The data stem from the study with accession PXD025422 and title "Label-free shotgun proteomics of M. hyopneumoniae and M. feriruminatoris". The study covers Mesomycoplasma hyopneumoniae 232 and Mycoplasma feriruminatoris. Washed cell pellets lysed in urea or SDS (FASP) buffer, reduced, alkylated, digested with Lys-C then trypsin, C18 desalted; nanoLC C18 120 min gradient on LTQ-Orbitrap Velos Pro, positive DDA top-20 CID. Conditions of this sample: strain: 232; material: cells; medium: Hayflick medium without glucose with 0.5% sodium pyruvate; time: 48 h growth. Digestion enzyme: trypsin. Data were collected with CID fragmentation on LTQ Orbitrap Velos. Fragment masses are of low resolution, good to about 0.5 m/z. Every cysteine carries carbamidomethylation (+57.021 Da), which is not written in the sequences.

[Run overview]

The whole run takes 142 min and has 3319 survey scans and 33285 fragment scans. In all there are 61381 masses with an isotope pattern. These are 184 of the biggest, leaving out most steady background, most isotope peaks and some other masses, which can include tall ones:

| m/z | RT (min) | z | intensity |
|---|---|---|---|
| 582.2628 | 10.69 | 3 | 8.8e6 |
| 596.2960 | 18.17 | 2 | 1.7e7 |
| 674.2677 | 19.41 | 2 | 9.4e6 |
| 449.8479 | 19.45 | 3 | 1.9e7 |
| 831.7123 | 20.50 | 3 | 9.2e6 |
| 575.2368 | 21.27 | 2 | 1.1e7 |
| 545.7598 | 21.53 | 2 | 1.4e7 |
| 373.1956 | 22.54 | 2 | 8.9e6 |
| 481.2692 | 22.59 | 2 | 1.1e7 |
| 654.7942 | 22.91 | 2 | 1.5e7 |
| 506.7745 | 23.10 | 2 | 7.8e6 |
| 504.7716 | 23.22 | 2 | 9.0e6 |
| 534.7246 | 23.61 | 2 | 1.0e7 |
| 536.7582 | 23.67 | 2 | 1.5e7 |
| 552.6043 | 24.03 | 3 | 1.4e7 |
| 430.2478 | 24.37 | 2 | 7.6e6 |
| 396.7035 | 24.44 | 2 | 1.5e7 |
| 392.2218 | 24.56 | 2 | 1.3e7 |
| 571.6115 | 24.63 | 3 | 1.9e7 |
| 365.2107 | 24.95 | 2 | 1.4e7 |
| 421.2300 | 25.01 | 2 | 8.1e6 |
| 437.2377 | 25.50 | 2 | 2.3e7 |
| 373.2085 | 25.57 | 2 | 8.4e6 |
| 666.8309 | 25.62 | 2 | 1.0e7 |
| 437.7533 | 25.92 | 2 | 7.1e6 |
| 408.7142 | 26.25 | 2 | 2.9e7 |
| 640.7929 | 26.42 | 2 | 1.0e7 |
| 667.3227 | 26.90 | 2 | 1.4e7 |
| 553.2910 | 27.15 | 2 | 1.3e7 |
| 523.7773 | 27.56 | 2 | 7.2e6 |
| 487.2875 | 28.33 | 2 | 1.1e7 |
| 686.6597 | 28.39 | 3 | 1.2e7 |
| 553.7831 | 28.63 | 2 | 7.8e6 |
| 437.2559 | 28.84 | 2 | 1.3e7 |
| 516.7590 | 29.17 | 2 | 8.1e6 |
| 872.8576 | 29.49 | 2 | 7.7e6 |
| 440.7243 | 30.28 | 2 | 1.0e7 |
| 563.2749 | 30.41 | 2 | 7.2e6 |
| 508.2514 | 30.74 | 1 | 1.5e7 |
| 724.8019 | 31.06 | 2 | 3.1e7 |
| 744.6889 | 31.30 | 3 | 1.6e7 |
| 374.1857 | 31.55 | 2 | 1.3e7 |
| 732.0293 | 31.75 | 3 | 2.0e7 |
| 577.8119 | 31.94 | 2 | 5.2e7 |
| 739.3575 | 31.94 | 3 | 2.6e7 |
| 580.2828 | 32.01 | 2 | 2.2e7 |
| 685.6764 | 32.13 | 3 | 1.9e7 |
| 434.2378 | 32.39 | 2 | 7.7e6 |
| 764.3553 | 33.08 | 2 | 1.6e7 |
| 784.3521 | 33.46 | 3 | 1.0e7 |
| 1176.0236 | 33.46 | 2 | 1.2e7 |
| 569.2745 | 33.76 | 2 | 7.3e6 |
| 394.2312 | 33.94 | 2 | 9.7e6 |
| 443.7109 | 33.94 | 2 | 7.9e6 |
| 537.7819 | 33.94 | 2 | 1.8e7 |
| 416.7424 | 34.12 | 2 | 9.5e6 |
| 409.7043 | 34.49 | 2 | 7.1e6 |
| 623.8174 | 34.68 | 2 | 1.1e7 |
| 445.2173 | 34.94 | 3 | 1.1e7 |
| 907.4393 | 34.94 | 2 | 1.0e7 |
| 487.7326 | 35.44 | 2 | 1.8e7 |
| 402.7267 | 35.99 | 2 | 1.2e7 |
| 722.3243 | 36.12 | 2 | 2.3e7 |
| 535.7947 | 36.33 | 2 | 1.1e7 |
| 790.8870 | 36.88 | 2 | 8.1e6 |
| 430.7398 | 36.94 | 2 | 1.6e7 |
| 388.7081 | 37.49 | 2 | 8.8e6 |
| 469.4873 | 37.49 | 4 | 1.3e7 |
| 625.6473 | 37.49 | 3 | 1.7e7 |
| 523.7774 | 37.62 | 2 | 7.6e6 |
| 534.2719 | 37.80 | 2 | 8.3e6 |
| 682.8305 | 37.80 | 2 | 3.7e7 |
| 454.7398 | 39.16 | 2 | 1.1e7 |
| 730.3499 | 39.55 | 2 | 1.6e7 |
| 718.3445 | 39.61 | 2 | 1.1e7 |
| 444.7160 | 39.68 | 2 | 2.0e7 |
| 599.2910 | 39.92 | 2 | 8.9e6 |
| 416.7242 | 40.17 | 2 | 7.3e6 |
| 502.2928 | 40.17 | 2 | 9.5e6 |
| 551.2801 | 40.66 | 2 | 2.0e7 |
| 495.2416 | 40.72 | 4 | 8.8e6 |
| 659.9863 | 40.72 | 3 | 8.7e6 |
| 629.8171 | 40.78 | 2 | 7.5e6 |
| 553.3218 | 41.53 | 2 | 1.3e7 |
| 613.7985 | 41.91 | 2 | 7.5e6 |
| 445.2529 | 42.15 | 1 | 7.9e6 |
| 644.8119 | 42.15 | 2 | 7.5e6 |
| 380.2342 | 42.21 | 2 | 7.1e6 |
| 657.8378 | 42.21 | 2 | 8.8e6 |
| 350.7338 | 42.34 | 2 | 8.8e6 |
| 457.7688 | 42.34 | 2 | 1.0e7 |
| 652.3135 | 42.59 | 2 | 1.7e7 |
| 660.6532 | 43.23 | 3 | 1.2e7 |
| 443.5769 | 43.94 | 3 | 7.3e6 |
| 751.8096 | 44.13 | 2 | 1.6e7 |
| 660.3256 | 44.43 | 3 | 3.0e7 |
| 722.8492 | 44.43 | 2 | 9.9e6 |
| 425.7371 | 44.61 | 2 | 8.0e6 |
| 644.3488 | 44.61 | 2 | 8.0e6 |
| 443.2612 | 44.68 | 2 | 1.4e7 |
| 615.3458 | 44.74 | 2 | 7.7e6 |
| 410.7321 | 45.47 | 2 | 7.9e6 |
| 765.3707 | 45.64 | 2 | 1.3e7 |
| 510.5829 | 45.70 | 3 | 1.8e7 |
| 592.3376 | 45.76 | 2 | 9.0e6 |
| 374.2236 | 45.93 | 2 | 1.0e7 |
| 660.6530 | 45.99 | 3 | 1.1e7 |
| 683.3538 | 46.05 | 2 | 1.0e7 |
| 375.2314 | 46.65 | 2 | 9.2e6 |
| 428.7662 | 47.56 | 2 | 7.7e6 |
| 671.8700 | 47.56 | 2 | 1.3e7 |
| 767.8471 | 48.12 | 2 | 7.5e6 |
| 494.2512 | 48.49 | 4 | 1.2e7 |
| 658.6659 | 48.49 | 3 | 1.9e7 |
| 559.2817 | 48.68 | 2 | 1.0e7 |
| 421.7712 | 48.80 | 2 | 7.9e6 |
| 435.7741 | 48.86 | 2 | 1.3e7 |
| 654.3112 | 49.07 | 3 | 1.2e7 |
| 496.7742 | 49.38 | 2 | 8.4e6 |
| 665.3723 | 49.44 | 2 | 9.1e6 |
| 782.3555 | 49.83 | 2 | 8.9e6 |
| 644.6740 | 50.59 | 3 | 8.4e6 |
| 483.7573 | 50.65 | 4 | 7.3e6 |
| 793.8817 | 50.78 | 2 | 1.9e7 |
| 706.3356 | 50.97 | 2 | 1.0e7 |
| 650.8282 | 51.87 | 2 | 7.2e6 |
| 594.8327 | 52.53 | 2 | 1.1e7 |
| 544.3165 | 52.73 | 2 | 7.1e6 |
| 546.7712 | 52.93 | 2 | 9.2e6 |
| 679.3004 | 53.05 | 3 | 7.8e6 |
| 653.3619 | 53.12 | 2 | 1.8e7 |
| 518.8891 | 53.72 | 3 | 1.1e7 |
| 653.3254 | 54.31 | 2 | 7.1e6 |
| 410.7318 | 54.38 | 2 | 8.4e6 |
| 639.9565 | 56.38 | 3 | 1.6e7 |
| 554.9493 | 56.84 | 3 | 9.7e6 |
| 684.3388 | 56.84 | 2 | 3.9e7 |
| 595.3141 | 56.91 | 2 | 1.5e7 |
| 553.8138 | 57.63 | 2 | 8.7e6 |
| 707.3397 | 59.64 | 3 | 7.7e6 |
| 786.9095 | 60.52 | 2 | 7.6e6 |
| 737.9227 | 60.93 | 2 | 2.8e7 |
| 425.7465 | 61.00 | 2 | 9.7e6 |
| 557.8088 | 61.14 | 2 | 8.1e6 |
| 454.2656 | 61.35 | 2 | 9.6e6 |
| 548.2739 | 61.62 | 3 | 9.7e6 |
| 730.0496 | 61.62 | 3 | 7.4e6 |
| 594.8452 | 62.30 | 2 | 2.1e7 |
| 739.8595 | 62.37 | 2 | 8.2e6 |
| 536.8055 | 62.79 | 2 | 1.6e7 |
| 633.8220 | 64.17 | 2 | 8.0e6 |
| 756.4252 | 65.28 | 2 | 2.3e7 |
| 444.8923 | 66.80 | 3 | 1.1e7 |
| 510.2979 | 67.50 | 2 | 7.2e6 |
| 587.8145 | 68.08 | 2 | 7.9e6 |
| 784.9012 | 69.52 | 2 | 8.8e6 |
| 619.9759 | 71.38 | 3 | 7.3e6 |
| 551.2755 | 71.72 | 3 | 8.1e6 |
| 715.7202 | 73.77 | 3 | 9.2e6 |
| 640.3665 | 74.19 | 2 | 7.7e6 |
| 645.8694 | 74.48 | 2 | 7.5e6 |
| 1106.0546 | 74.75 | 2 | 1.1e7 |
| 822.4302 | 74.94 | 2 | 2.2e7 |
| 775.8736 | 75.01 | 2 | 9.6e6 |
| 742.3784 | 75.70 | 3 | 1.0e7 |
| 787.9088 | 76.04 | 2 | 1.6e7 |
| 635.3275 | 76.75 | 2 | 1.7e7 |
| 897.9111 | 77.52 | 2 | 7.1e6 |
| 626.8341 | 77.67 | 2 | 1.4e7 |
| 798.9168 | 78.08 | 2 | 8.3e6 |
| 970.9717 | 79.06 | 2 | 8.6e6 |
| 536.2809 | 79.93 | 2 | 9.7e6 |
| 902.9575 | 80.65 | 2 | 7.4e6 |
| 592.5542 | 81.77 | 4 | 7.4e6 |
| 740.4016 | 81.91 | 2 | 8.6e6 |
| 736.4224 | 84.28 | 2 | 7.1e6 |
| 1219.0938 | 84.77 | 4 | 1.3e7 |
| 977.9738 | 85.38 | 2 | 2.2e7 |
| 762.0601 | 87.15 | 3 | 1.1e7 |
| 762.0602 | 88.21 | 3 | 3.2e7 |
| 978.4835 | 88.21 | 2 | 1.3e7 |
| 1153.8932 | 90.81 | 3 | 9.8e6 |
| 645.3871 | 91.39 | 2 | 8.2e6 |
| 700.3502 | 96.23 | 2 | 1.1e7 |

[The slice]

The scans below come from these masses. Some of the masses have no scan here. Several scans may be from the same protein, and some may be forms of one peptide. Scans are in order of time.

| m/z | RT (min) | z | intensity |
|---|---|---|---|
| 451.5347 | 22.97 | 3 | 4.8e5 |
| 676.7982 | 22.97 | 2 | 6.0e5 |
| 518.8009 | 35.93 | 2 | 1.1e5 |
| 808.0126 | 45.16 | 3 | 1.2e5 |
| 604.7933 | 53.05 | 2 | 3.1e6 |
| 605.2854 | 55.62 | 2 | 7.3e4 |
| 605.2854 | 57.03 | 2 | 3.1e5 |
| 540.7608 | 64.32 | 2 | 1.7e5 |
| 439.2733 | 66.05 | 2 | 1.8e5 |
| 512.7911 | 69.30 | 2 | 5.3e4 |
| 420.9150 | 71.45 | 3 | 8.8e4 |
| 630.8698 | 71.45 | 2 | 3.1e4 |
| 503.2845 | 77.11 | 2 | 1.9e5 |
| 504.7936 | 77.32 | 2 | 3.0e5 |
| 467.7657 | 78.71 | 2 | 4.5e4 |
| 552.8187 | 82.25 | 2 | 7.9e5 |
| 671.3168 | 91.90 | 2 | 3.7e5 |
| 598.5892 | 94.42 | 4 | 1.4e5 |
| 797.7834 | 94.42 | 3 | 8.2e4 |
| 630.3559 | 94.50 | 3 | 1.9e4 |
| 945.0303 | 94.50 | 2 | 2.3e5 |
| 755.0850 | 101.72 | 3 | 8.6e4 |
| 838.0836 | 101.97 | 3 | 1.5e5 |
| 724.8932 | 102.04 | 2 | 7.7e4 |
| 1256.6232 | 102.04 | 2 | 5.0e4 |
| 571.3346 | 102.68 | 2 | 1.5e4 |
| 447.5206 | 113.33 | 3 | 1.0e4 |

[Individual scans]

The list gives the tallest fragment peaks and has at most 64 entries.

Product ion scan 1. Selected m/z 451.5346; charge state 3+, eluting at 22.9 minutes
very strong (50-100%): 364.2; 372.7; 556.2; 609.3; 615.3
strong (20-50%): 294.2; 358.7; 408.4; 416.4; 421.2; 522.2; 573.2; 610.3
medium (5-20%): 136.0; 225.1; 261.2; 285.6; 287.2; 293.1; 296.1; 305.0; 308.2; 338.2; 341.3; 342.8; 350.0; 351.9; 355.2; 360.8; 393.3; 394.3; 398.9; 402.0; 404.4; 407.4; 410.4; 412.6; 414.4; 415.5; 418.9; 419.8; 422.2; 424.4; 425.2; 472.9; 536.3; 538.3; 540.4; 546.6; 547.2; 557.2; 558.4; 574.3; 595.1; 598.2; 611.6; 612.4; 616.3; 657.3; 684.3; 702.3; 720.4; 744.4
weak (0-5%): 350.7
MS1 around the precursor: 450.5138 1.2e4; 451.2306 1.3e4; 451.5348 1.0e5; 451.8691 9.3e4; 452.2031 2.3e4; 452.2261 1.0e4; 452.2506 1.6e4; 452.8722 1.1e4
Putative peptide: SHLNYESTCNK [secure, 99%]
From: Acyl carrier protein phosphodiesterase (acpD, Q600K2, Mesomycoplasma hyopneumoniae)
Peak assignments:
  261.2 y_2
  421.2 y_3
  522.2 y_4
  609.3 y_5
  305.0 y_5^2+
  225.1 b_2
  338.2 b_3
  615.3 b_5
  308.2 b_5^2+
  744.4 b_6
  372.7 b_6^2+
  416.4 b_7^2+
  546.6 b_9^2+
  296.1 y_5-H2O^2+
  598.2 b_5-NH3
  407.4 b_7-H2O^2+
  136.0 imm Y
  610.3 y_5 iso1
  616.3 b_5 iso1

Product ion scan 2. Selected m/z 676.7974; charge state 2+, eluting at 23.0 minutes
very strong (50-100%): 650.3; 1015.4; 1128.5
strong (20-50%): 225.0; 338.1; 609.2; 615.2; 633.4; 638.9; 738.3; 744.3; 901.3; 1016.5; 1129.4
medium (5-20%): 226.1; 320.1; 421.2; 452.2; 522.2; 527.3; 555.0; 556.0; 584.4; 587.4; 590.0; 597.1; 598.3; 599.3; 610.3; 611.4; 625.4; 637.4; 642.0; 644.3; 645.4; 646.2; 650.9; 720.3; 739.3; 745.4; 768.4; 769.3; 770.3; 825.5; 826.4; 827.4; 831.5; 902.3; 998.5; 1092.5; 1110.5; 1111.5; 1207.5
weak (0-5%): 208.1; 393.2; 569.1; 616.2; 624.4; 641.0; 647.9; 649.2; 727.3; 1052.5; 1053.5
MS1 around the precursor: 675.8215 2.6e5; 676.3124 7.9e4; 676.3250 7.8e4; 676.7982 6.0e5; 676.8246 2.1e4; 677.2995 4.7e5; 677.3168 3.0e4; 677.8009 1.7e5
The same neutral mass as scan 1, at another charge and at about the same time. Recurring here: scan 1's b_2, b_3, b_5, b_6, y_3, y_4 and y_5.
Putative peptide: SHLNYESTCNK [secure, 99%]
From: Acyl carrier protein phosphodiesterase (acpD, Q600K2, Mesomycoplasma hyopneumoniae)
Peak assignments:
  421.2 y_3
  522.2 y_4
  609.2 y_5
  738.3 y_6
  901.3 y_7
  1015.4 y_8
  1128.5 y_9
  633.4 y_10^2+
  225.0 b_2
  338.1 b_3
  452.2 b_4
  615.2 b_5
  744.3 b_6
  831.5 b_7
  1092.5 b_9
  720.3 y_6-H2O
  1110.5 y_9-H2O
  208.1 b_2-NH3
  320.1 b_3-H2O
  598.3 b_5-NH3
  727.3 b_6-NH3
  610.3 y_5 iso1
  616.2 b_5 iso1
  739.3 y_6 iso1
  745.4 b_6 iso1
  902.3 y_7 iso1
  1016.5 y_8 iso1
  1129.4 y_9 iso1

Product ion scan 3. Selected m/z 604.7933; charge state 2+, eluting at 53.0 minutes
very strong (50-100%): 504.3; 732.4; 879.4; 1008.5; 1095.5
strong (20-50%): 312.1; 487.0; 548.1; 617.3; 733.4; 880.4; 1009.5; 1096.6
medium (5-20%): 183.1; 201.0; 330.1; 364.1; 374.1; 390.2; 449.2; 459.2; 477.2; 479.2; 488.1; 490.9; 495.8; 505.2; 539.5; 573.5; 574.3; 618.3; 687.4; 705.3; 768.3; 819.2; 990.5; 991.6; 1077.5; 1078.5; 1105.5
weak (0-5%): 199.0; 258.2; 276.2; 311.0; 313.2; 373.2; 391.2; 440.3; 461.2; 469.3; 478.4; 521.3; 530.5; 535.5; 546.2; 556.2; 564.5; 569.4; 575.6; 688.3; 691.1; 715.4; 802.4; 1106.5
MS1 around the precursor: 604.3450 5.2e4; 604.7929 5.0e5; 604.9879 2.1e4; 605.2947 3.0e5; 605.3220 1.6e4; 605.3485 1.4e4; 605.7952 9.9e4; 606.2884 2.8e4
Putative peptide: ISEFDLNNEK [secure, 99%]
From: Acyl carrier protein phosphodiesterase (acpD, Q600K2, Mesomycoplasma hyopneumoniae)
Peak assignments:
  276.2 y_2
  390.2 y_3
  504.3 y_4
  617.3 y_5
  732.4 y_6
  879.4 y_7
  440.3 y_7^2+
  1008.5 y_8
  1095.5 y_9
  548.1 y_9^2+
  201.0 b_2
  330.1 b_3
  477.2 b_4
  705.3 b_6
  258.2 y_2-H2O
  373.2 y_3-NH3
  715.4 y_6-NH3
  990.5 y_8-H2O
  1077.5 y_9-H2O
  539.5 y_9-H2O^2+
  183.1 b_2-H2O
  312.1 b_3-H2O
  459.2 b_4-H2O
  574.3 b_5-H2O
  687.4 b_6-H2O
  802.4 b_7-NH3
  449.2 a_4
  391.2 y_3 iso1
  478.4 b_4 iso1
  505.2 y_4 iso1
  618.3 y_5 iso1
  733.4 y_6 iso1
  880.4 y_7 iso1
  1009.5 y_8 iso1
  1096.6 y_9 iso1

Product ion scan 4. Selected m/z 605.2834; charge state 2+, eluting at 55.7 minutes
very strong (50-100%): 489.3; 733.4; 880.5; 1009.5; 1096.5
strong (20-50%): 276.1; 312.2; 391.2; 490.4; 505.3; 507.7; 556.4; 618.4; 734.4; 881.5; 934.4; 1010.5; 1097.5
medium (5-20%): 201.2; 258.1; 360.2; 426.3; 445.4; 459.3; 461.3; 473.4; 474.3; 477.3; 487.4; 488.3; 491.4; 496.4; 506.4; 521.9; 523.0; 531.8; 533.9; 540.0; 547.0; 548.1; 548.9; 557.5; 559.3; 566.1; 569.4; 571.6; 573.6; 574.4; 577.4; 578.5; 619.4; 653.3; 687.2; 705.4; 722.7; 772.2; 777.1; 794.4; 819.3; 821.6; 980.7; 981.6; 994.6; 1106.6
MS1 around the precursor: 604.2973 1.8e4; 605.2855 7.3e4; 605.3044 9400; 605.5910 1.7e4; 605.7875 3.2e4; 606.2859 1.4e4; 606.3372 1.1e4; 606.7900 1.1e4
Against scan 3, this peptide measures about 0.98 Da heavier. The peaks in common include scan 3's b_2, b_4, b_6 and y_2.
Putative peptide: ISEFDLNN(+0.98)EK [secure, 98%]
From: Acyl carrier protein phosphodiesterase (acpD, Q600K2, Mesomycoplasma hyopneumoniae)
Peak assignments:
  276.1 y_2
  391.2 y_3
  505.3 y_4
  618.4 y_5
  733.4 y_6
  880.5 y_7
  1009.5 y_8
  1096.5 y_9
  201.2 b_2
  477.3 b_4
  705.4 b_6
  819.3 b_7
  934.4 b_8
  258.1 y_2-H2O
  488.3 y_4-NH3
  312.2 b_3-H2O
  459.3 b_4-H2O
  574.4 b_5-H2O
  506.4 y_4 iso1
  619.4 y_5 iso1
  734.4 y_6 iso1
  881.5 y_7 iso1
  1010.5 y_8 iso1
  1097.5 y_9 iso1

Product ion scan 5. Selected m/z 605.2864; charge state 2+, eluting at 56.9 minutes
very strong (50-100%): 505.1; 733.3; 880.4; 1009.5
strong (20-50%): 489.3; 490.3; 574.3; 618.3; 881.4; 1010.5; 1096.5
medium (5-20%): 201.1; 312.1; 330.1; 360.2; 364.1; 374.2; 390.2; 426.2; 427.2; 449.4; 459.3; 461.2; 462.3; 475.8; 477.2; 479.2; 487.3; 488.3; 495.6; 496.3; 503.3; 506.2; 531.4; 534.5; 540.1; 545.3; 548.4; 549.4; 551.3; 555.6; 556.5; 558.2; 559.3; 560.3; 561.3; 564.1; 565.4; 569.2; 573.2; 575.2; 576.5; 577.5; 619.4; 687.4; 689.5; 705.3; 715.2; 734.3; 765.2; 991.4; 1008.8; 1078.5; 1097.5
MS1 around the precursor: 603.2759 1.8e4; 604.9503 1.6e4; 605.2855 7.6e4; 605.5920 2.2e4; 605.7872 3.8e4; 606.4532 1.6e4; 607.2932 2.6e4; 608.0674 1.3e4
The same precursor as scan 4. A modification may sit on another residue here, which would move the fragments between the two sites. Shared peaks include scan 4's b_4, b_6, y_4, y_5, y_6, y_7, y_8 and y_9.
Putative peptide: ISEFDLN(+0.98)NEK [favoured, 80%]; alternatively ISEFDLNN(+0.98)EK [outside chance, 15%]
Localization is not certain.
From: Acyl carrier protein phosphodiesterase (acpD, Q600K2, Mesomycoplasma hyopneumoniae)
Peak assignments (first sequence):
  390.2 y_3
  505.1 y_4
  618.3 y_5
  733.3 y_6
  880.4 y_7
  1009.5 y_8
  1096.5 y_9
  201.1 b_2
  330.1 b_3
  477.2 b_4
  705.3 b_6
  487.3 y_4-H2O
  991.4 y_8-H2O
  1078.5 y_9-H2O
  312.1 b_3-H2O
  459.3 b_4-H2O
  574.3 b_5-H2O
  687.4 b_6-H2O
  506.2 y_4 iso1
  575.2 b_5-H2O iso1
  619.4 y_5 iso1
  734.3 y_6 iso1
  881.4 y_7 iso1
  1010.5 y_8 iso1
  1097.5 y_9 iso1

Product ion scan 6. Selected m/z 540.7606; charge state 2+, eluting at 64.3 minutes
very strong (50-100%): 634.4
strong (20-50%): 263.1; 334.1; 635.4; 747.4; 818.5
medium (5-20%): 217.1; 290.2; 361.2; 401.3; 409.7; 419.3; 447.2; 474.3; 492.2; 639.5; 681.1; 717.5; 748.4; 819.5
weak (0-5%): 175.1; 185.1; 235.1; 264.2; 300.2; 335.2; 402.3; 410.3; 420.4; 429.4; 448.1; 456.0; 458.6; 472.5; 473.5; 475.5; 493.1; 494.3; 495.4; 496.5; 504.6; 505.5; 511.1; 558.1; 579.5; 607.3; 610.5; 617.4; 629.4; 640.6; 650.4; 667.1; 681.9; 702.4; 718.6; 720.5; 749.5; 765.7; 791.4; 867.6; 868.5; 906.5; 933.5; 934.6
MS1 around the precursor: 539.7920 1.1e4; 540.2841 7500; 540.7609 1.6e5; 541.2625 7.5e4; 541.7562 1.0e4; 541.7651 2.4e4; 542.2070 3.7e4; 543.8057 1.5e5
Putative peptide: FDAICLADR [secure, 99%]
From: Acyl carrier protein phosphodiesterase (acpD, Q600K2, Mesomycoplasma hyopneumoniae)
Peak assignments:
  290.2 y_2
  361.2 y_3
  474.3 y_4
  634.4 y_5
  747.4 y_6
  818.5 y_7
  933.5 y_8
  263.1 b_2
  334.1 b_3
  447.2 b_4
  607.3 b_5
  720.5 b_6
  791.4 b_7
  906.5 b_8
  617.4 y_5-NH3
  429.4 b_4-H2O
  235.1 a_2
  419.3 a_4
  448.1 b_4 iso1
  475.5 y_4 iso1
  635.4 y_5 iso1
  748.4 y_6 iso1
  819.5 y_7 iso1
  934.6 y_8 iso1

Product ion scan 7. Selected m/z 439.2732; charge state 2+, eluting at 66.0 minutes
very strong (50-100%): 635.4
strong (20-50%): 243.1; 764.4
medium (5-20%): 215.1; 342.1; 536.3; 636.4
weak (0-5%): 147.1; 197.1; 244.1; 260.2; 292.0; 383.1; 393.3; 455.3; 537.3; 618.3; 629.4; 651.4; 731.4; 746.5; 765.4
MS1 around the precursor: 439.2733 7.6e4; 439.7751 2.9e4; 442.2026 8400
Putative peptide: IEVLYIK [secure, 99%]
From: Acyl carrier protein phosphodiesterase (acpD, Q600K2, Mesomycoplasma hyopneumoniae)
Peak assignments:
  147.1 y_1
  260.2 y_2
  536.3 y_4
  635.4 y_5
  764.4 y_6
  383.1 y_6^2+
  243.1 b_2
  342.1 b_3
  731.4 b_6
  746.5 y_6-H2O
  215.1 a_2
  537.3 y_4 iso1
  636.4 y_5 iso1
  765.4 y_6 iso1

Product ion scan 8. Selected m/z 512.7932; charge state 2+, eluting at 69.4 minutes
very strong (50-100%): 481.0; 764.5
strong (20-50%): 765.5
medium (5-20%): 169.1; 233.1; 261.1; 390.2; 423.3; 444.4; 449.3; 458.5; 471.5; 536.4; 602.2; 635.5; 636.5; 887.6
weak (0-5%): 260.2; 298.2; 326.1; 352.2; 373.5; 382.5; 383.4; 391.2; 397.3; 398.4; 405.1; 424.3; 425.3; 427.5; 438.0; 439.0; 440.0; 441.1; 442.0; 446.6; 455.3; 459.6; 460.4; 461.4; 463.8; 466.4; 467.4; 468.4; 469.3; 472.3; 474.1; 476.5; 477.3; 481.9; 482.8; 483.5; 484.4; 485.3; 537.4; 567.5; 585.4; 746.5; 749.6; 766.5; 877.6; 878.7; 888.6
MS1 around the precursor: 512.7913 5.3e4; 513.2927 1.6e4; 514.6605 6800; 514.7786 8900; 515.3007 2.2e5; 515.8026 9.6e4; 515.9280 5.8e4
Compared with scan 7, this peptide measures about 147.04 Da heavier. Recurring here: that scan's y_2, y_4, y_5 and y_6. Moved by the same mass: that scan's b_2 to 390.2 (b_3 here), b_6 to 878.7 (b_7 here).
Putative peptide: M(+15.99)IEVLYIK [secure, 99%]
From: Acyl carrier protein phosphodiesterase (acpD, Q600K2, Mesomycoplasma hyopneumoniae)
Peak assignments:
  260.2 y_2
  423.3 y_3
  536.4 y_4
  635.5 y_5
  764.5 y_6
  877.6 y_7
  261.1 b_2
  390.2 b_3
  878.7 b_7
  746.5 y_6-H2O
  233.1 a_2
  391.2 b_3 iso1
  424.3 y_3 iso1
  537.4 y_4 iso1
  636.5 y_5 iso1

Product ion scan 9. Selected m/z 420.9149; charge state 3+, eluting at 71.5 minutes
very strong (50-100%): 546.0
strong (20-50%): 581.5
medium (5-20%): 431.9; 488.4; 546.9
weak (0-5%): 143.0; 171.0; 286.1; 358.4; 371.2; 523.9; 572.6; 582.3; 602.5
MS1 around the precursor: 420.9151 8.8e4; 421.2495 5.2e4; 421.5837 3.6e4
Putative peptide: VADLFIGELKR [secure, 99%]
From: Acyl carrier protein phosphodiesterase (acpD, Q600K2, Mesomycoplasma hyopneumoniae)
Peak assignments:
  602.5 y_5
  431.9 y_7^2+
  488.4 y_8^2+
  546.0 y_9^2+
  581.5 y_10^2+
  171.0 b_2
  143.0 a_2

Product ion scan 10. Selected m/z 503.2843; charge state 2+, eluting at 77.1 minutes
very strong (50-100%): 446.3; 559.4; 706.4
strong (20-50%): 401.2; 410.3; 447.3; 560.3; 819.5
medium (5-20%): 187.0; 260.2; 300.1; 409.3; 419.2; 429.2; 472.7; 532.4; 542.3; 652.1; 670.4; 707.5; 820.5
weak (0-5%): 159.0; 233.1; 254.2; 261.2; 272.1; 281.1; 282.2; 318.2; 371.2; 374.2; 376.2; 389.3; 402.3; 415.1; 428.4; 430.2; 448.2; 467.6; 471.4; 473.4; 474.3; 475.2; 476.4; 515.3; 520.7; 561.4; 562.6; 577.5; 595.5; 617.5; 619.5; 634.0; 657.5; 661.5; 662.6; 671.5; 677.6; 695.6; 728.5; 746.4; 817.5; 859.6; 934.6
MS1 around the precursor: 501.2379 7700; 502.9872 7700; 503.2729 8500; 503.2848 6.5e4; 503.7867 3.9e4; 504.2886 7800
Putative peptide: ADLFIGELK [secure, 99%]
From: Acyl carrier protein phosphodiesterase (acpD, Q600K2, Mesomycoplasma hyopneumoniae)
Peak assignments:
  260.2 y_2
  389.3 y_3
  446.3 y_4
  559.4 y_5
  706.4 y_6
  819.5 y_7
  410.3 y_7^2+
  934.6 y_8
  187.0 b_2
  300.1 b_3
  447.3 b_4
  617.5 b_6
  746.4 b_7
  859.6 b_8
  401.2 y_7-H2O^2+
  728.5 b_7-H2O
  272.1 a_3
  419.2 a_4
  532.4 a_5
  429.2 b_4-H2O or y_4-NH3
  448.2 b_4 iso1
  707.5 y_6 iso1
  820.5 y_7 iso1

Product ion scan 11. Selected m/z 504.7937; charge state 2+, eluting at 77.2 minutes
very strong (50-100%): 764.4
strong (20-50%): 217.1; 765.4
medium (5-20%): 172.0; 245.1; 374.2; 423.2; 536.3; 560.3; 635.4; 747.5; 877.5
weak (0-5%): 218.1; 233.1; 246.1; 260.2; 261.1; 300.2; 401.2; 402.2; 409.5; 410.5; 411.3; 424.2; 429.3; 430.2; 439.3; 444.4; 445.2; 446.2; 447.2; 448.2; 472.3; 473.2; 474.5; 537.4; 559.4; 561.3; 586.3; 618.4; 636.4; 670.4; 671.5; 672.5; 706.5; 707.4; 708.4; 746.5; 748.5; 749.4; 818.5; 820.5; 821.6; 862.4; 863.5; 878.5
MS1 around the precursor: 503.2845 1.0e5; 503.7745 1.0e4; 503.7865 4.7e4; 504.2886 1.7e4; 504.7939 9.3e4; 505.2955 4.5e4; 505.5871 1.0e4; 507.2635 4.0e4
Relative to scan 8, the neutral mass is about 16.00 Da lighter. The peaks in common include scan 8's y_2, y_3, y_4, y_5, y_6 and y_7. Moved by the same mass: scan 8's b_2 to 245.1, b_3 to 374.2, b_7 to 862.4.
Putative peptide: MIEVLYIK [secure, 99%]
From: Acyl carrier protein phosphodiesterase (acpD, Q600K2, Mesomycoplasma hyopneumoniae)
Peak assignments:
  260.2 y_2
  423.2 y_3
  536.3 y_4
  635.4 y_5
  764.4 y_6
  877.5 y_7
  439.3 y_7^2+
  245.1 b_2
  374.2 b_3
  473.2 b_4
  586.3 b_5
  749.4 b_6
  862.4 b_7
  746.5 y_6-H2O
  747.5 y_6-NH3
  217.1 a_2
  424.2 y_3 iso1
  537.4 y_4 iso1
  636.4 y_5 iso1
  748.5 y_6-NH3 iso1
  765.4 y_6 iso1
  863.5 b_7 iso1
  878.5 y_7 iso1

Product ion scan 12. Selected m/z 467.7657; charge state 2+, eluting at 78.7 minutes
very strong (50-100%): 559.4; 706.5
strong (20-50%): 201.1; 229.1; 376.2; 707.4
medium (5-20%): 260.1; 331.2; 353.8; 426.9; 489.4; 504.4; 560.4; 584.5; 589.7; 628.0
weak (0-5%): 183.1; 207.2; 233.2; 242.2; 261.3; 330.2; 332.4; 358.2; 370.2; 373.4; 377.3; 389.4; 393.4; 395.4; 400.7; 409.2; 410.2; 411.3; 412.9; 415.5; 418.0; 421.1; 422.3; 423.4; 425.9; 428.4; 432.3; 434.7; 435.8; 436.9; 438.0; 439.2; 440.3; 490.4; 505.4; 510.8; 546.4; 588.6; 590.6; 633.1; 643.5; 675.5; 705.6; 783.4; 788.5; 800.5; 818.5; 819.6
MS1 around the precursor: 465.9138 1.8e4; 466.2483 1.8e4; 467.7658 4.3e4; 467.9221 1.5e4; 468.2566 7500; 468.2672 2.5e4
Against scan 10, the neutral mass is about 71.04 Da lighter. The peaks in common include scan 10's y_2, y_5 and y_6. Moved by the same mass: scan 10's b_3 to 229.1 (b_2 here), b_4 to 376.2 (b_3 here), b_7 to 675.5 (b_6 here).
Putative peptide: DLFIGELK [secure, 99%]
From: Acyl carrier protein phosphodiesterase (acpD, Q600K2, Mesomycoplasma hyopneumoniae)
Peak assignments:
  260.1 y_2
  559.4 y_5
  706.5 y_6
  353.8 y_6^2+
  229.1 b_2
  376.2 b_3
  489.4 b_4
  675.5 b_6
  358.2 b_3-H2O
  201.1 a_2
  377.3 b_3 iso1
  490.4 b_4 iso1
  560.4 y_5 iso1
  707.4 y_6 iso1

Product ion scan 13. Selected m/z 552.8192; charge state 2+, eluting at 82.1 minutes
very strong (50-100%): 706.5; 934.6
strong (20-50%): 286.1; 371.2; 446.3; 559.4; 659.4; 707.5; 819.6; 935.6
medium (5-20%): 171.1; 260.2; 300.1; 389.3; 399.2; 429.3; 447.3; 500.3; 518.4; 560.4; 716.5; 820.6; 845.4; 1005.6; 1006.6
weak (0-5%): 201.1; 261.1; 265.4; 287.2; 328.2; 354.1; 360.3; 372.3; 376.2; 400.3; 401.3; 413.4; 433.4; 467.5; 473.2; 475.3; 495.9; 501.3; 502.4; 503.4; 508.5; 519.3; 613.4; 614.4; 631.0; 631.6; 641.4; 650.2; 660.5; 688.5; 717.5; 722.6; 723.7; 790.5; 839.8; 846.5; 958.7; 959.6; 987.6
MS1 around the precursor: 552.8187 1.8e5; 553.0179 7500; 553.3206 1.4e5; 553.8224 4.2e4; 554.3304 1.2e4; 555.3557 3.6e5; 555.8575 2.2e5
Compared with scan 10, this peptide measures about 99.07 Da heavier. Recurring here: scan 10's y_2, y_3, y_4, y_5, y_6, y_7 and y_8. Shifted by that mass: that scan's b_2 to 286.1 (b_3 here), b_3 to 399.2 (b_4 here), b_6 to 716.5 (b_7 here), b_7 to 845.4 (b_8 here), b_8 to 958.7 (b_9 here).
Putative peptide: VADLFIGELK [secure, 99%]
From: Acyl carrier protein phosphodiesterase (acpD, Q600K2, Mesomycoplasma hyopneumoniae)
Peak assignments:
  260.2 y_2
  389.3 y_3
  446.3 y_4
  559.4 y_5
  706.5 y_6
  819.6 y_7
  934.6 y_8
  1005.6 y_9
  503.4 y_9^2+
  171.1 b_2
  286.1 b_3
  399.2 b_4
  659.4 b_6
  716.5 b_7
  845.4 b_8
  958.7 b_9
  429.3 y_4-NH3
  641.4 b_6-H2O
  518.4 a_5
  371.2 a_4 or y_3-H2O
  400.3 b_4 iso1
  447.3 y_4 iso1
  560.4 y_5 iso1
  660.5 b_6 iso1
  707.5 y_6 iso1
  717.5 b_7 iso1
  820.6 y_7 iso1
  846.5 b_8 iso1
  935.6 y_8 iso1
  959.6 b_9 iso1
  1006.6 y_9 iso1

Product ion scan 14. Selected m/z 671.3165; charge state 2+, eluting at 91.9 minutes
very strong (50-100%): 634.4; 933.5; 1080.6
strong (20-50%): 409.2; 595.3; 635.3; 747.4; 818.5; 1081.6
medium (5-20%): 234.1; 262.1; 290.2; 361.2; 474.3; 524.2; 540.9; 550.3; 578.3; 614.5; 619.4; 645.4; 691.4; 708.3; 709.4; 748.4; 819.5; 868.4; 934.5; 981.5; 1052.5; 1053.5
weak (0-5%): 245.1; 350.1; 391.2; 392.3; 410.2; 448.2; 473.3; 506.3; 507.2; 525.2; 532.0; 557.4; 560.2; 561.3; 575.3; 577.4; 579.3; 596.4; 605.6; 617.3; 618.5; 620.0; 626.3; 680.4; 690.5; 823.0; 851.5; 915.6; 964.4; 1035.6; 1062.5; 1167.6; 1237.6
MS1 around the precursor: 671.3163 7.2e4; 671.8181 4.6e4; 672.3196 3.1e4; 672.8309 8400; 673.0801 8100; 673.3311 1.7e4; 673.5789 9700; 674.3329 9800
Relative to scan 6, the neutral mass is about 261.11 Da heavier. Shared peaks include that scan's y_2, y_3, y_4, y_5, y_6, y_7 and y_8. Moved by the same mass: scan 6's b_2 to 524.2 (b_4 here), b_3 to 595.3 (b_5 here), b_4 to 708.3 (b_6 here), b_5 to 868.4 (b_7 here), b_6 to 981.5 (b_8 here).
Putative peptide: NFFDAICLADR [secure, 99%]
From: Acyl carrier protein phosphodiesterase (acpD, Q600K2, Mesomycoplasma hyopneumoniae)
Peak assignments:
  290.2 y_2
  361.2 y_3
  474.3 y_4
  634.4 y_5
  747.4 y_6
  818.5 y_7
  933.5 y_8
  1080.6 y_9
  540.9 y_9^2+
  614.5 y_10^2+
  262.1 b_2
  409.2 b_3
  524.2 b_4
  595.3 b_5
  708.3 b_6
  868.4 b_7
  981.5 b_8
  1052.5 b_9
  1167.6 b_10
  617.3 y_5-NH3
  1062.5 y_9-H2O
  245.1 b_2-NH3
  391.2 b_3-H2O
  506.3 b_4-H2O
  507.2 b_4-NH3
  577.4 b_5-H2O
  578.3 b_5-NH3
  691.4 b_6-NH3
  964.4 b_8-NH3
  1035.6 b_9-NH3
  234.1 a_2
  680.4 a_6
  410.2 b_3 iso1
  525.2 b_4 iso1
  579.3 b_5-NH3 iso1
  596.4 b_5 iso1
  635.3 y_5 iso1
  709.4 b_6 iso1
  748.4 y_6 iso1
  819.5 y_7 iso1
  934.5 y_8 iso1
  1053.5 b_9 iso1
  1081.6 y_9 iso1

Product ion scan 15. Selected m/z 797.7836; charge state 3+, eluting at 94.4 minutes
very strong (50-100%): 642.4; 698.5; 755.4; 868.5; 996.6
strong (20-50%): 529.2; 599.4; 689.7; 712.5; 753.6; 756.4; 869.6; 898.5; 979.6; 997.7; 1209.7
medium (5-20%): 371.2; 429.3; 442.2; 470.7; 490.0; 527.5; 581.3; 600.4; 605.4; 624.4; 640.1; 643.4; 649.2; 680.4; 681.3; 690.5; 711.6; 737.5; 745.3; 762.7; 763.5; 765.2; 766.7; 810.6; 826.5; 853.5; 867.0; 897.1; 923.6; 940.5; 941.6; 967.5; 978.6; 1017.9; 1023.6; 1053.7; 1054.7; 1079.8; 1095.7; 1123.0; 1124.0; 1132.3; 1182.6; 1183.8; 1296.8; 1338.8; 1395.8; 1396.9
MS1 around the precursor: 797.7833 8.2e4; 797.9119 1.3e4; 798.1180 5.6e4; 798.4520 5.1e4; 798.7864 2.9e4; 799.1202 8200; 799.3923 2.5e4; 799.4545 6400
Putative peptide: KGGSVGLLNNLENVQIILSAHSK [secure, 99%]
From: Acyl carrier protein phosphodiesterase (acpD, Q600K2, Mesomycoplasma hyopneumoniae)
Peak assignments:
  371.2 y_3
  442.2 y_4
  529.2 y_5
  642.4 y_6
  755.4 y_7
  868.5 y_8
  996.6 y_9
  1095.7 y_10
  1209.7 y_11
  605.4 y_11^2+
  1338.8 y_12
  897.1 y_16^2+
  1132.3 y_22^2+
  429.3 b_5
  599.4 b_7
  712.5 b_8
  826.5 b_9
  940.5 b_10
  470.7 b_10^2+
  1053.7 b_11
  527.5 b_11^2+
  1182.6 b_12
  1296.8 b_13
  1395.8 b_14
  698.5 b_14^2+
  762.7 b_15^2+
  1079.8 b_21^2+
  624.4 y_6-H2O
  978.6 y_9-H2O
  979.6 y_9-NH3
  753.6 b_15-H2O^2+
  649.2 b_13^2+ or y_18-H2O^3+
  600.4 b_7 iso1
  643.4 y_6 iso1
  756.4 y_7 iso1
  869.6 y_8 iso1
  941.6 b_10 iso1
  997.7 y_9 iso1
  1054.7 b_11 iso1
  1183.8 b_12 iso1
  1396.9 b_14 iso1

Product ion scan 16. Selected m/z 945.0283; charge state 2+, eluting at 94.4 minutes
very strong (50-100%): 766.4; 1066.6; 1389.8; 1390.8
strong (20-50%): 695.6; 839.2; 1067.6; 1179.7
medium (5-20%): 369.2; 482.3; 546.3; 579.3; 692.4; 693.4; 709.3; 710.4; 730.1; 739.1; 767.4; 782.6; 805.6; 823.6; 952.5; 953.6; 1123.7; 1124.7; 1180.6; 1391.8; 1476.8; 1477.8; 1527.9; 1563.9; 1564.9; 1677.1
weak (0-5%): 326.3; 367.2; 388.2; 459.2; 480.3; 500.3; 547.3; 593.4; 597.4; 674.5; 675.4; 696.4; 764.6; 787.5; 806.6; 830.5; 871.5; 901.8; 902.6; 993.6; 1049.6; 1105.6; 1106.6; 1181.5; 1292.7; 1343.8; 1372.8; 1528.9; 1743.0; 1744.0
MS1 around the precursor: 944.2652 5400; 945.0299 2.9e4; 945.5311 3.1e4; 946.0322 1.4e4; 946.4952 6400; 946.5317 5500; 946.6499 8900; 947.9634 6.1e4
Putative peptide: VIISSPIINWGYSAQIK [secure, 99%]
From: Acyl carrier protein phosphodiesterase (acpD, Q600K2, Mesomycoplasma hyopneumoniae)
Peak assignments:
  388.2 y_3
  459.2 y_4
  546.3 y_5
  709.3 y_6
  766.4 y_7
  952.5 y_8
  1066.6 y_9
  1179.7 y_10
  1292.7 y_11
  1389.8 y_12
  695.6 y_12^2+
  1476.8 y_13
  739.1 y_13^2+
  1563.9 y_14
  782.6 y_14^2+
  839.2 y_15^2+
  326.3 b_3
  500.3 b_5
  597.4 b_6
  710.4 b_7
  823.6 b_8
  1123.7 b_10
  1343.8 b_12
  1743.0 b_16
  1049.6 y_9-NH3
  1372.8 y_12-NH3
  730.1 y_13-H2O^2+
  482.3 b_5-H2O
  579.3 b_6-H2O
  805.6 b_8-H2O
  1105.6 b_10-H2O
  1106.6 b_10-NH3
  692.4 y_6-NH3 or b_7-H2O
  547.3 y_5 iso1
  767.4 y_7 iso1
  953.6 y_8 iso1
  1067.6 y_9 iso1
  1124.7 b_10 iso1
  1390.8 y_12 iso1
  1477.8 y_13 iso1
  1564.9 y_14 iso1
  1744.0 b_16 iso1

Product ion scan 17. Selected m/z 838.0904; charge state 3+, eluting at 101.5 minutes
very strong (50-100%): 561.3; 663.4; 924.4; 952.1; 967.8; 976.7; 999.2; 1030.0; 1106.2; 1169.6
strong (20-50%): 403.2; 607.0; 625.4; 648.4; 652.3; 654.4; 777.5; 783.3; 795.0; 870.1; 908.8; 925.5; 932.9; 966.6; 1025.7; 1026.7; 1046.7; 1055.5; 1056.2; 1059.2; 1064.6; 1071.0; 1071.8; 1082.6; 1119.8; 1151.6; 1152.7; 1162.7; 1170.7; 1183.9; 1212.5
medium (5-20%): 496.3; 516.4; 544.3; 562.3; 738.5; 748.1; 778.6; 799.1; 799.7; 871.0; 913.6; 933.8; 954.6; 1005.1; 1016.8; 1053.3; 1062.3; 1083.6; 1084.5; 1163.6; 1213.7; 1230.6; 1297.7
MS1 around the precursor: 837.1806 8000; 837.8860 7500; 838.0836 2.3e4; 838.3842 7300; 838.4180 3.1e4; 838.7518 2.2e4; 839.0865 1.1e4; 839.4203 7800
Putative peptide: QADFVSPSPAETISGTFNFLGAQK [probable, 90%]
From: Acyl carrier protein phosphodiesterase (acpD, Q600K2, Mesomycoplasma hyopneumoniae)
Peak assignments:
  403.2 y_4
  516.4 y_5
  663.4 y_6
  777.5 y_7
  924.4 y_8
  1025.7 y_9
  1082.6 y_10
  1169.6 y_11
  932.9 y_18^2+
  976.7 y_19^2+
  561.3 b_5
  648.4 b_6
  1230.6 b_12
  795.0 b_16^2+
  999.2 b_19^2+
  1055.5 b_20^2+
  1119.8 b_22^2+
  748.1 y_14-H2O^2+
  544.3 b_5-NH3
  607.0 b_12-H2O^2+
  1046.7 b_20-H2O^2+
  562.3 b_5 iso1
  778.6 y_7 iso1
  1026.7 y_9 iso1
  1083.6 y_10 iso1
  1170.7 y_11 iso1

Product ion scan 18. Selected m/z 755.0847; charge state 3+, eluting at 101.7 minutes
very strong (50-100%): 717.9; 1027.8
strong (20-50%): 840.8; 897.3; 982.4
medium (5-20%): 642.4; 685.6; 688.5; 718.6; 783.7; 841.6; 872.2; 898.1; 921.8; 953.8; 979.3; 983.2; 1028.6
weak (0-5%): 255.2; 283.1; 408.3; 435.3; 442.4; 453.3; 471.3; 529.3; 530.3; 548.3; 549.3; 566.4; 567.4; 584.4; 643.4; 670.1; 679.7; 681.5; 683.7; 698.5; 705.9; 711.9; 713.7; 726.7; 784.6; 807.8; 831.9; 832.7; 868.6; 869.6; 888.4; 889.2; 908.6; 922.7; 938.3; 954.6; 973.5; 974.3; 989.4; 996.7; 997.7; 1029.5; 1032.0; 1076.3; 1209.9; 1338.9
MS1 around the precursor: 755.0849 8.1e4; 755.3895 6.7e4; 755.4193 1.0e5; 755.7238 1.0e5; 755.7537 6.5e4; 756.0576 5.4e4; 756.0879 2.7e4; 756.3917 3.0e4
Against scan 15, this peptide measures about 128.10 Da lighter. Recurring here: that scan's y_5, y_6, y_8, y_9 and y_16^2+.
Putative peptide: GGSVGLLNNLENVQIILSAHSK [secure, 99%]
From: Acyl carrier protein phosphodiesterase (acpD, Q600K2, Mesomycoplasma hyopneumoniae)
Peak assignments:
  529.3 y_5
  642.4 y_6
  868.6 y_8
  996.7 y_9
  670.1 y_12^2+
  726.7 y_13^2+
  783.7 y_14^2+
  840.8 y_15^2+
  897.3 y_16^2+
  953.8 y_17^2+
  982.4 y_18^2+
  453.3 b_6-H2O
  566.4 b_7-H2O
  530.3 y_5 iso1
  567.4 b_7-H2O iso1
  643.4 y_6 iso1
  869.6 y_8 iso1
  997.7 y_9 iso1

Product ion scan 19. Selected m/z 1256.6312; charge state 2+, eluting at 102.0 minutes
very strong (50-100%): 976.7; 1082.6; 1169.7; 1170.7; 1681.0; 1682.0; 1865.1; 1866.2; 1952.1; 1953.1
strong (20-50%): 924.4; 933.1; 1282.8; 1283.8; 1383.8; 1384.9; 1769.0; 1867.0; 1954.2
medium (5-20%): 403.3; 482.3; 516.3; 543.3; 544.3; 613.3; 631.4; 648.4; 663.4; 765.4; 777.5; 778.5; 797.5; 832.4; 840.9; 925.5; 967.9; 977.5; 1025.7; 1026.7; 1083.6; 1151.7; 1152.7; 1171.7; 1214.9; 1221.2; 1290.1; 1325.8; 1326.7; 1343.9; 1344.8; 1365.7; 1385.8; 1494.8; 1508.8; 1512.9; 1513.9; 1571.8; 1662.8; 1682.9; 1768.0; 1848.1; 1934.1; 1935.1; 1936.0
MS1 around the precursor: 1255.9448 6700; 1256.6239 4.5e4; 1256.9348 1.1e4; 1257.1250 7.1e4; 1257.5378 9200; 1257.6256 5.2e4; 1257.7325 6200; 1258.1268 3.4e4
The same neutral mass as scan 17, in a different charge state and at about the same time. Shared peaks include scan 17's y_6, y_7, y_8, y_9, y_10, y_11, y_18^2+ and y_19^2+.
Putative peptide: QADFVSPSPAETISGTFNFLGAQK [probable, 90%]
From: Acyl carrier protein phosphodiesterase (acpD, Q600K2, Mesomycoplasma hyopneumoniae)
Peak assignments:
  403.3 y_4
  516.3 y_5
  663.4 y_6
  777.5 y_7
  924.4 y_8
  1025.7 y_9
  1082.6 y_10
  1169.7 y_11
  1282.8 y_12
  1383.8 y_13
  1512.9 y_14
  1681.0 y_16
  840.9 y_16^2+
  1768.0 y_17
  1865.1 y_18
  933.1 y_18^2+
  1952.1 y_19
  976.7 y_19^2+
  648.4 b_6
  832.4 b_8
  1343.9 b_13
  1151.7 y_11-H2O
  1365.7 y_13-H2O
  1494.8 y_14-H2O
  1662.8 y_16-H2O
  1848.1 y_18-NH3
  1934.1 y_19-H2O
  543.3 b_5-H2O
  544.3 b_5-NH3
  631.4 b_6-NH3
  1325.8 b_13-H2O
  1571.8 b_16-NH3
  778.5 y_7 iso1
  925.5 y_8 iso1
  1026.7 y_9 iso1
  1083.6 y_10 iso1
  1170.7 y_11 iso1
  1283.8 y_12 iso1
  1344.8 b_13 iso1
  1513.9 y_14 iso1
  1682.0 y_16 iso1
  1866.2 y_18 iso1
  1953.1 y_19 iso1

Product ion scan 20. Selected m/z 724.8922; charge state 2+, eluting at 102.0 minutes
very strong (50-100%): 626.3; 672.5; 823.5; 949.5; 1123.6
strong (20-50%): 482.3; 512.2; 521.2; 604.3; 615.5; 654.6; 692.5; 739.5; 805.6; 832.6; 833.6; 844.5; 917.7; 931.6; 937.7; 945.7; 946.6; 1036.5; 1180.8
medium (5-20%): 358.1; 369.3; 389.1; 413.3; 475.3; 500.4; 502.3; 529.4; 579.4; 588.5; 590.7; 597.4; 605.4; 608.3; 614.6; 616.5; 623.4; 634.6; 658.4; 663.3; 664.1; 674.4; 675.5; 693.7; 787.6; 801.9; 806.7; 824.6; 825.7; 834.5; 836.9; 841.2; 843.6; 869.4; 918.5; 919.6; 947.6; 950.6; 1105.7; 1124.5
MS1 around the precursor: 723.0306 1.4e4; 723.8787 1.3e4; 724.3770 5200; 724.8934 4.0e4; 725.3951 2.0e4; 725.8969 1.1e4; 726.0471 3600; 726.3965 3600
Relative to scan 16, this peptide measures about 440.27 Da lighter. Shared peaks include that scan's b_5, b_6 and b_8. Shifted by that mass: that scan's y_8 to 512.2 (y_4 here), y_9 to 626.3 (y_5 here), y_10 to 739.5 (y_6 here), y_12 to 949.5 (y_8 here), y_13 to 1036.5 (y_9 here).
Putative peptide: VIISSPIINWGYS [secure, 99%]
From: Acyl carrier protein phosphodiesterase (acpD, Q600K2, Mesomycoplasma hyopneumoniae)
Peak assignments:
  512.2 y_4
  626.3 y_5
  739.5 y_6
  949.5 y_8
  1036.5 y_9
  1123.6 y_10
  413.3 b_4
  500.4 b_5
  597.4 b_6
  823.5 b_8
  937.7 b_9
  1180.8 b_11
  608.3 y_5-H2O
  482.3 b_5-H2O
  579.4 b_6-H2O
  692.5 b_7-H2O
  805.6 b_8-H2O
  1105.7 b_10-H2O
  806.7 b_8-H2O iso1
  824.6 b_8 iso1
  950.6 y_8 iso1
  1124.5 y_10 iso1

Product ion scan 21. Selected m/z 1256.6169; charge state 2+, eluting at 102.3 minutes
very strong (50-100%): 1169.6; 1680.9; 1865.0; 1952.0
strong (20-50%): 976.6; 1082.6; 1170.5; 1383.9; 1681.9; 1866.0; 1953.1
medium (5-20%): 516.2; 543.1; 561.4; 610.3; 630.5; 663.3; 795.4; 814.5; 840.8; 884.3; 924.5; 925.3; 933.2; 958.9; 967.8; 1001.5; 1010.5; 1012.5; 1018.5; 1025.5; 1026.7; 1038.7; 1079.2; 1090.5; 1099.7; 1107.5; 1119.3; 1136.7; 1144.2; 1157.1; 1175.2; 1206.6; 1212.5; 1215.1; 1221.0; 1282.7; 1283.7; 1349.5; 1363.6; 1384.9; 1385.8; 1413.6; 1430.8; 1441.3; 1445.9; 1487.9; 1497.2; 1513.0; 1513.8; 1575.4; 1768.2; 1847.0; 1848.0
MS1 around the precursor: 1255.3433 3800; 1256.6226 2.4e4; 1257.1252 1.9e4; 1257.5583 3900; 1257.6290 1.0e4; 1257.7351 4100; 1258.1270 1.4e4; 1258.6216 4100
The same precursor as scan 19 and at about the same time. Shared peaks include scan 19's y_12, y_13, y_14, y_16, y_18, y_18^2+, y_19 and y_19^2+.
Putative peptide: QADFVSPSPAETISGTFNFLGAQK [secure, 99%]
From: Acyl carrier protein phosphodiesterase (acpD, Q600K2, Mesomycoplasma hyopneumoniae)
Peak assignments:
  516.2 y_5
  663.3 y_6
  924.5 y_8
  1025.5 y_9
  1082.6 y_10
  1169.6 y_11
  1282.7 y_12
  1383.9 y_13
  1513.0 y_14
  1680.9 y_16
  1865.0 y_18
  933.2 y_18^2+
  1952.0 y_19
  976.6 y_19^2+
  1099.7 y_21^2+
  1157.1 y_22^2+
  561.4 b_5
  1430.8 b_14
  1487.9 b_15
  1847.0 y_18-H2O
  1848.0 y_18-NH3
  967.8 y_19-H2O^2+
  1090.5 y_21-H2O^2+
  543.1 b_5-H2O
  630.5 b_6-H2O
  814.5 b_8-H2O
  1212.5 b_12-H2O
  925.3 y_8 iso1
  1170.5 y_11 iso1
  1384.9 y_13 iso1
  1513.8 y_14 iso1
  1681.9 y_16 iso1
  1866.0 y_18 iso1
  1953.1 y_19 iso1

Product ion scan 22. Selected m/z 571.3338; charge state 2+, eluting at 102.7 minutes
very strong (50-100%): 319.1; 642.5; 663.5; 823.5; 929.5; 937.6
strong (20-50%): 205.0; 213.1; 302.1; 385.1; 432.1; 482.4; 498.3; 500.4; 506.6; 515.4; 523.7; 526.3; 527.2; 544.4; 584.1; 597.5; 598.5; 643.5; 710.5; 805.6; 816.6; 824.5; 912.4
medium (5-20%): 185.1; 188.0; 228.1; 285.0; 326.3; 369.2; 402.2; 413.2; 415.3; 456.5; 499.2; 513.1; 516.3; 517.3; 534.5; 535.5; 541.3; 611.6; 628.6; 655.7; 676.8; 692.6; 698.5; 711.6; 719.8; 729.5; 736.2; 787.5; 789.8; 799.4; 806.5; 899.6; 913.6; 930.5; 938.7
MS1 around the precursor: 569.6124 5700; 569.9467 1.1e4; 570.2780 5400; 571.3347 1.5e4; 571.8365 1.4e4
Against scan 20, this peptide measures about 307.12 Da lighter. Recurring here: scan 20's b_4, b_5, b_6, b_8 and b_9. Moved by the same mass: that scan's y_4 to 205.0 (y_1 here), y_5 to 319.1 (y_2 here), y_6 to 432.1 (y_3 here), y_8 to 642.5 (y_5 here), y_9 to 729.5 (y_6 here).
Putative peptide: VIISSPIINW [secure, 99%]
From: Acyl carrier protein phosphodiesterase (acpD, Q600K2, Mesomycoplasma hyopneumoniae)
Peak assignments:
  205.0 y_1
  319.1 y_2
  432.1 y_3
  642.5 y_5
  729.5 y_6
  816.6 y_7
  929.5 y_8
  213.1 b_2
  326.3 b_3
  413.2 b_4
  500.4 b_5
  597.5 b_6
  710.5 b_7
  823.5 b_8
  937.6 b_9
  415.3 y_3-NH3
  527.2 y_4-H2O
  482.4 b_5-H2O
  805.6 b_8-H2O
  185.1 a_2
  643.5 y_5 iso1
  711.6 b_7 iso1
  806.5 b_8-H2O iso1
  824.5 b_8 iso1
  930.5 y_8 iso1
  938.7 b_9 iso1

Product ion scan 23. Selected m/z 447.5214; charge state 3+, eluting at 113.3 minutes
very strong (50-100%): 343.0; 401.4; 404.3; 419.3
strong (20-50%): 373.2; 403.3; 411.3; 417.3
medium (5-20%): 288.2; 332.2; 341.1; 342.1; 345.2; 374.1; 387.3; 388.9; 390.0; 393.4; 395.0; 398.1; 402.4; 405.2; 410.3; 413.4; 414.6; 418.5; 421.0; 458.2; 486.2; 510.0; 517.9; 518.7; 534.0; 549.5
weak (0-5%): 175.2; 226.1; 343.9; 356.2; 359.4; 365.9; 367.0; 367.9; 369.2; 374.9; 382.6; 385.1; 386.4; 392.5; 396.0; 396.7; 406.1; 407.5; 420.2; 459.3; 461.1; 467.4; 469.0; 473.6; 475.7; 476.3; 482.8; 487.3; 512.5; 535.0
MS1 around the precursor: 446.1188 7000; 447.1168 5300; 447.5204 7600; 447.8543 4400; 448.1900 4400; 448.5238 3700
Putative peptide: unassigned

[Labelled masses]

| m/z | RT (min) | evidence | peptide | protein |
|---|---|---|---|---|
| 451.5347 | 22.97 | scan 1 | SHLNYESTCNK | acpD |
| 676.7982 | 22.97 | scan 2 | SHLNYESTCNK | acpD |
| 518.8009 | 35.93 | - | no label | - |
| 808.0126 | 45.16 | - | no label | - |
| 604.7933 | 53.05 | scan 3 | ISEFDLNNEK | acpD |
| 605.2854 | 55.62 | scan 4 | ISEFDLNN(+0.98)EK | acpD |
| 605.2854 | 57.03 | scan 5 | ISEFDLN(+0.98)NEK (site uncertain) | acpD |
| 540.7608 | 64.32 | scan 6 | FDAICLADR | acpD |
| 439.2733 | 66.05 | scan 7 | IEVLYIK | acpD |
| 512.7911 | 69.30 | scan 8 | M(+15.99)IEVLYIK | acpD |
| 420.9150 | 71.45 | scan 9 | VADLFIGELKR | acpD |
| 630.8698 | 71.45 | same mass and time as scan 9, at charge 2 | VADLFIGELKR | acpD |
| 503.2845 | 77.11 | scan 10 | ADLFIGELK | acpD |
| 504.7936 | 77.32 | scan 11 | MIEVLYIK | acpD |
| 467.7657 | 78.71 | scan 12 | DLFIGELK | acpD |
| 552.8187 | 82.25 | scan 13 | VADLFIGELK | acpD |
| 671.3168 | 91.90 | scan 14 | NFFDAICLADR | acpD |
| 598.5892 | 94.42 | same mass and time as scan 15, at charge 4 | KGGSVGLLNNLENVQIILSAHSK | acpD |
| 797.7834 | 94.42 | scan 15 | KGGSVGLLNNLENVQIILSAHSK | acpD |
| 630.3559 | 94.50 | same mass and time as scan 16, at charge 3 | VIISSPIINWGYSAQIK | acpD |
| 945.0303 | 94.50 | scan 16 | VIISSPIINWGYSAQIK | acpD |
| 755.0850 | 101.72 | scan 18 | GGSVGLLNNLENVQIILSAHSK | acpD |
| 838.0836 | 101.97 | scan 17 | QADFVSPSPAETISGTFNFLGAQK | acpD |
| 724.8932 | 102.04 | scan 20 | VIISSPIINWGYS | acpD |
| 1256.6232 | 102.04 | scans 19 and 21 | QADFVSPSPAETISGTFNFLGAQK | acpD |
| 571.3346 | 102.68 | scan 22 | VIISSPIINW | acpD |
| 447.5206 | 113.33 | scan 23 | no label | - |

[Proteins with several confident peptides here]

- Scans 1, 2, 3, 4, 5, 6, 7, 8, 9, 10, 11, 12, 13, 14, 15, 16, 17, 18, 19, 20, 21 and 22: 16 peptides of Acyl carrier protein phosphodiesterase (acpD, Q600K2, Mesomycoplasma hyopneumoniae). These scans cover residues 1-30, 37-46, 79-106 and 115-161 of its 194 residues.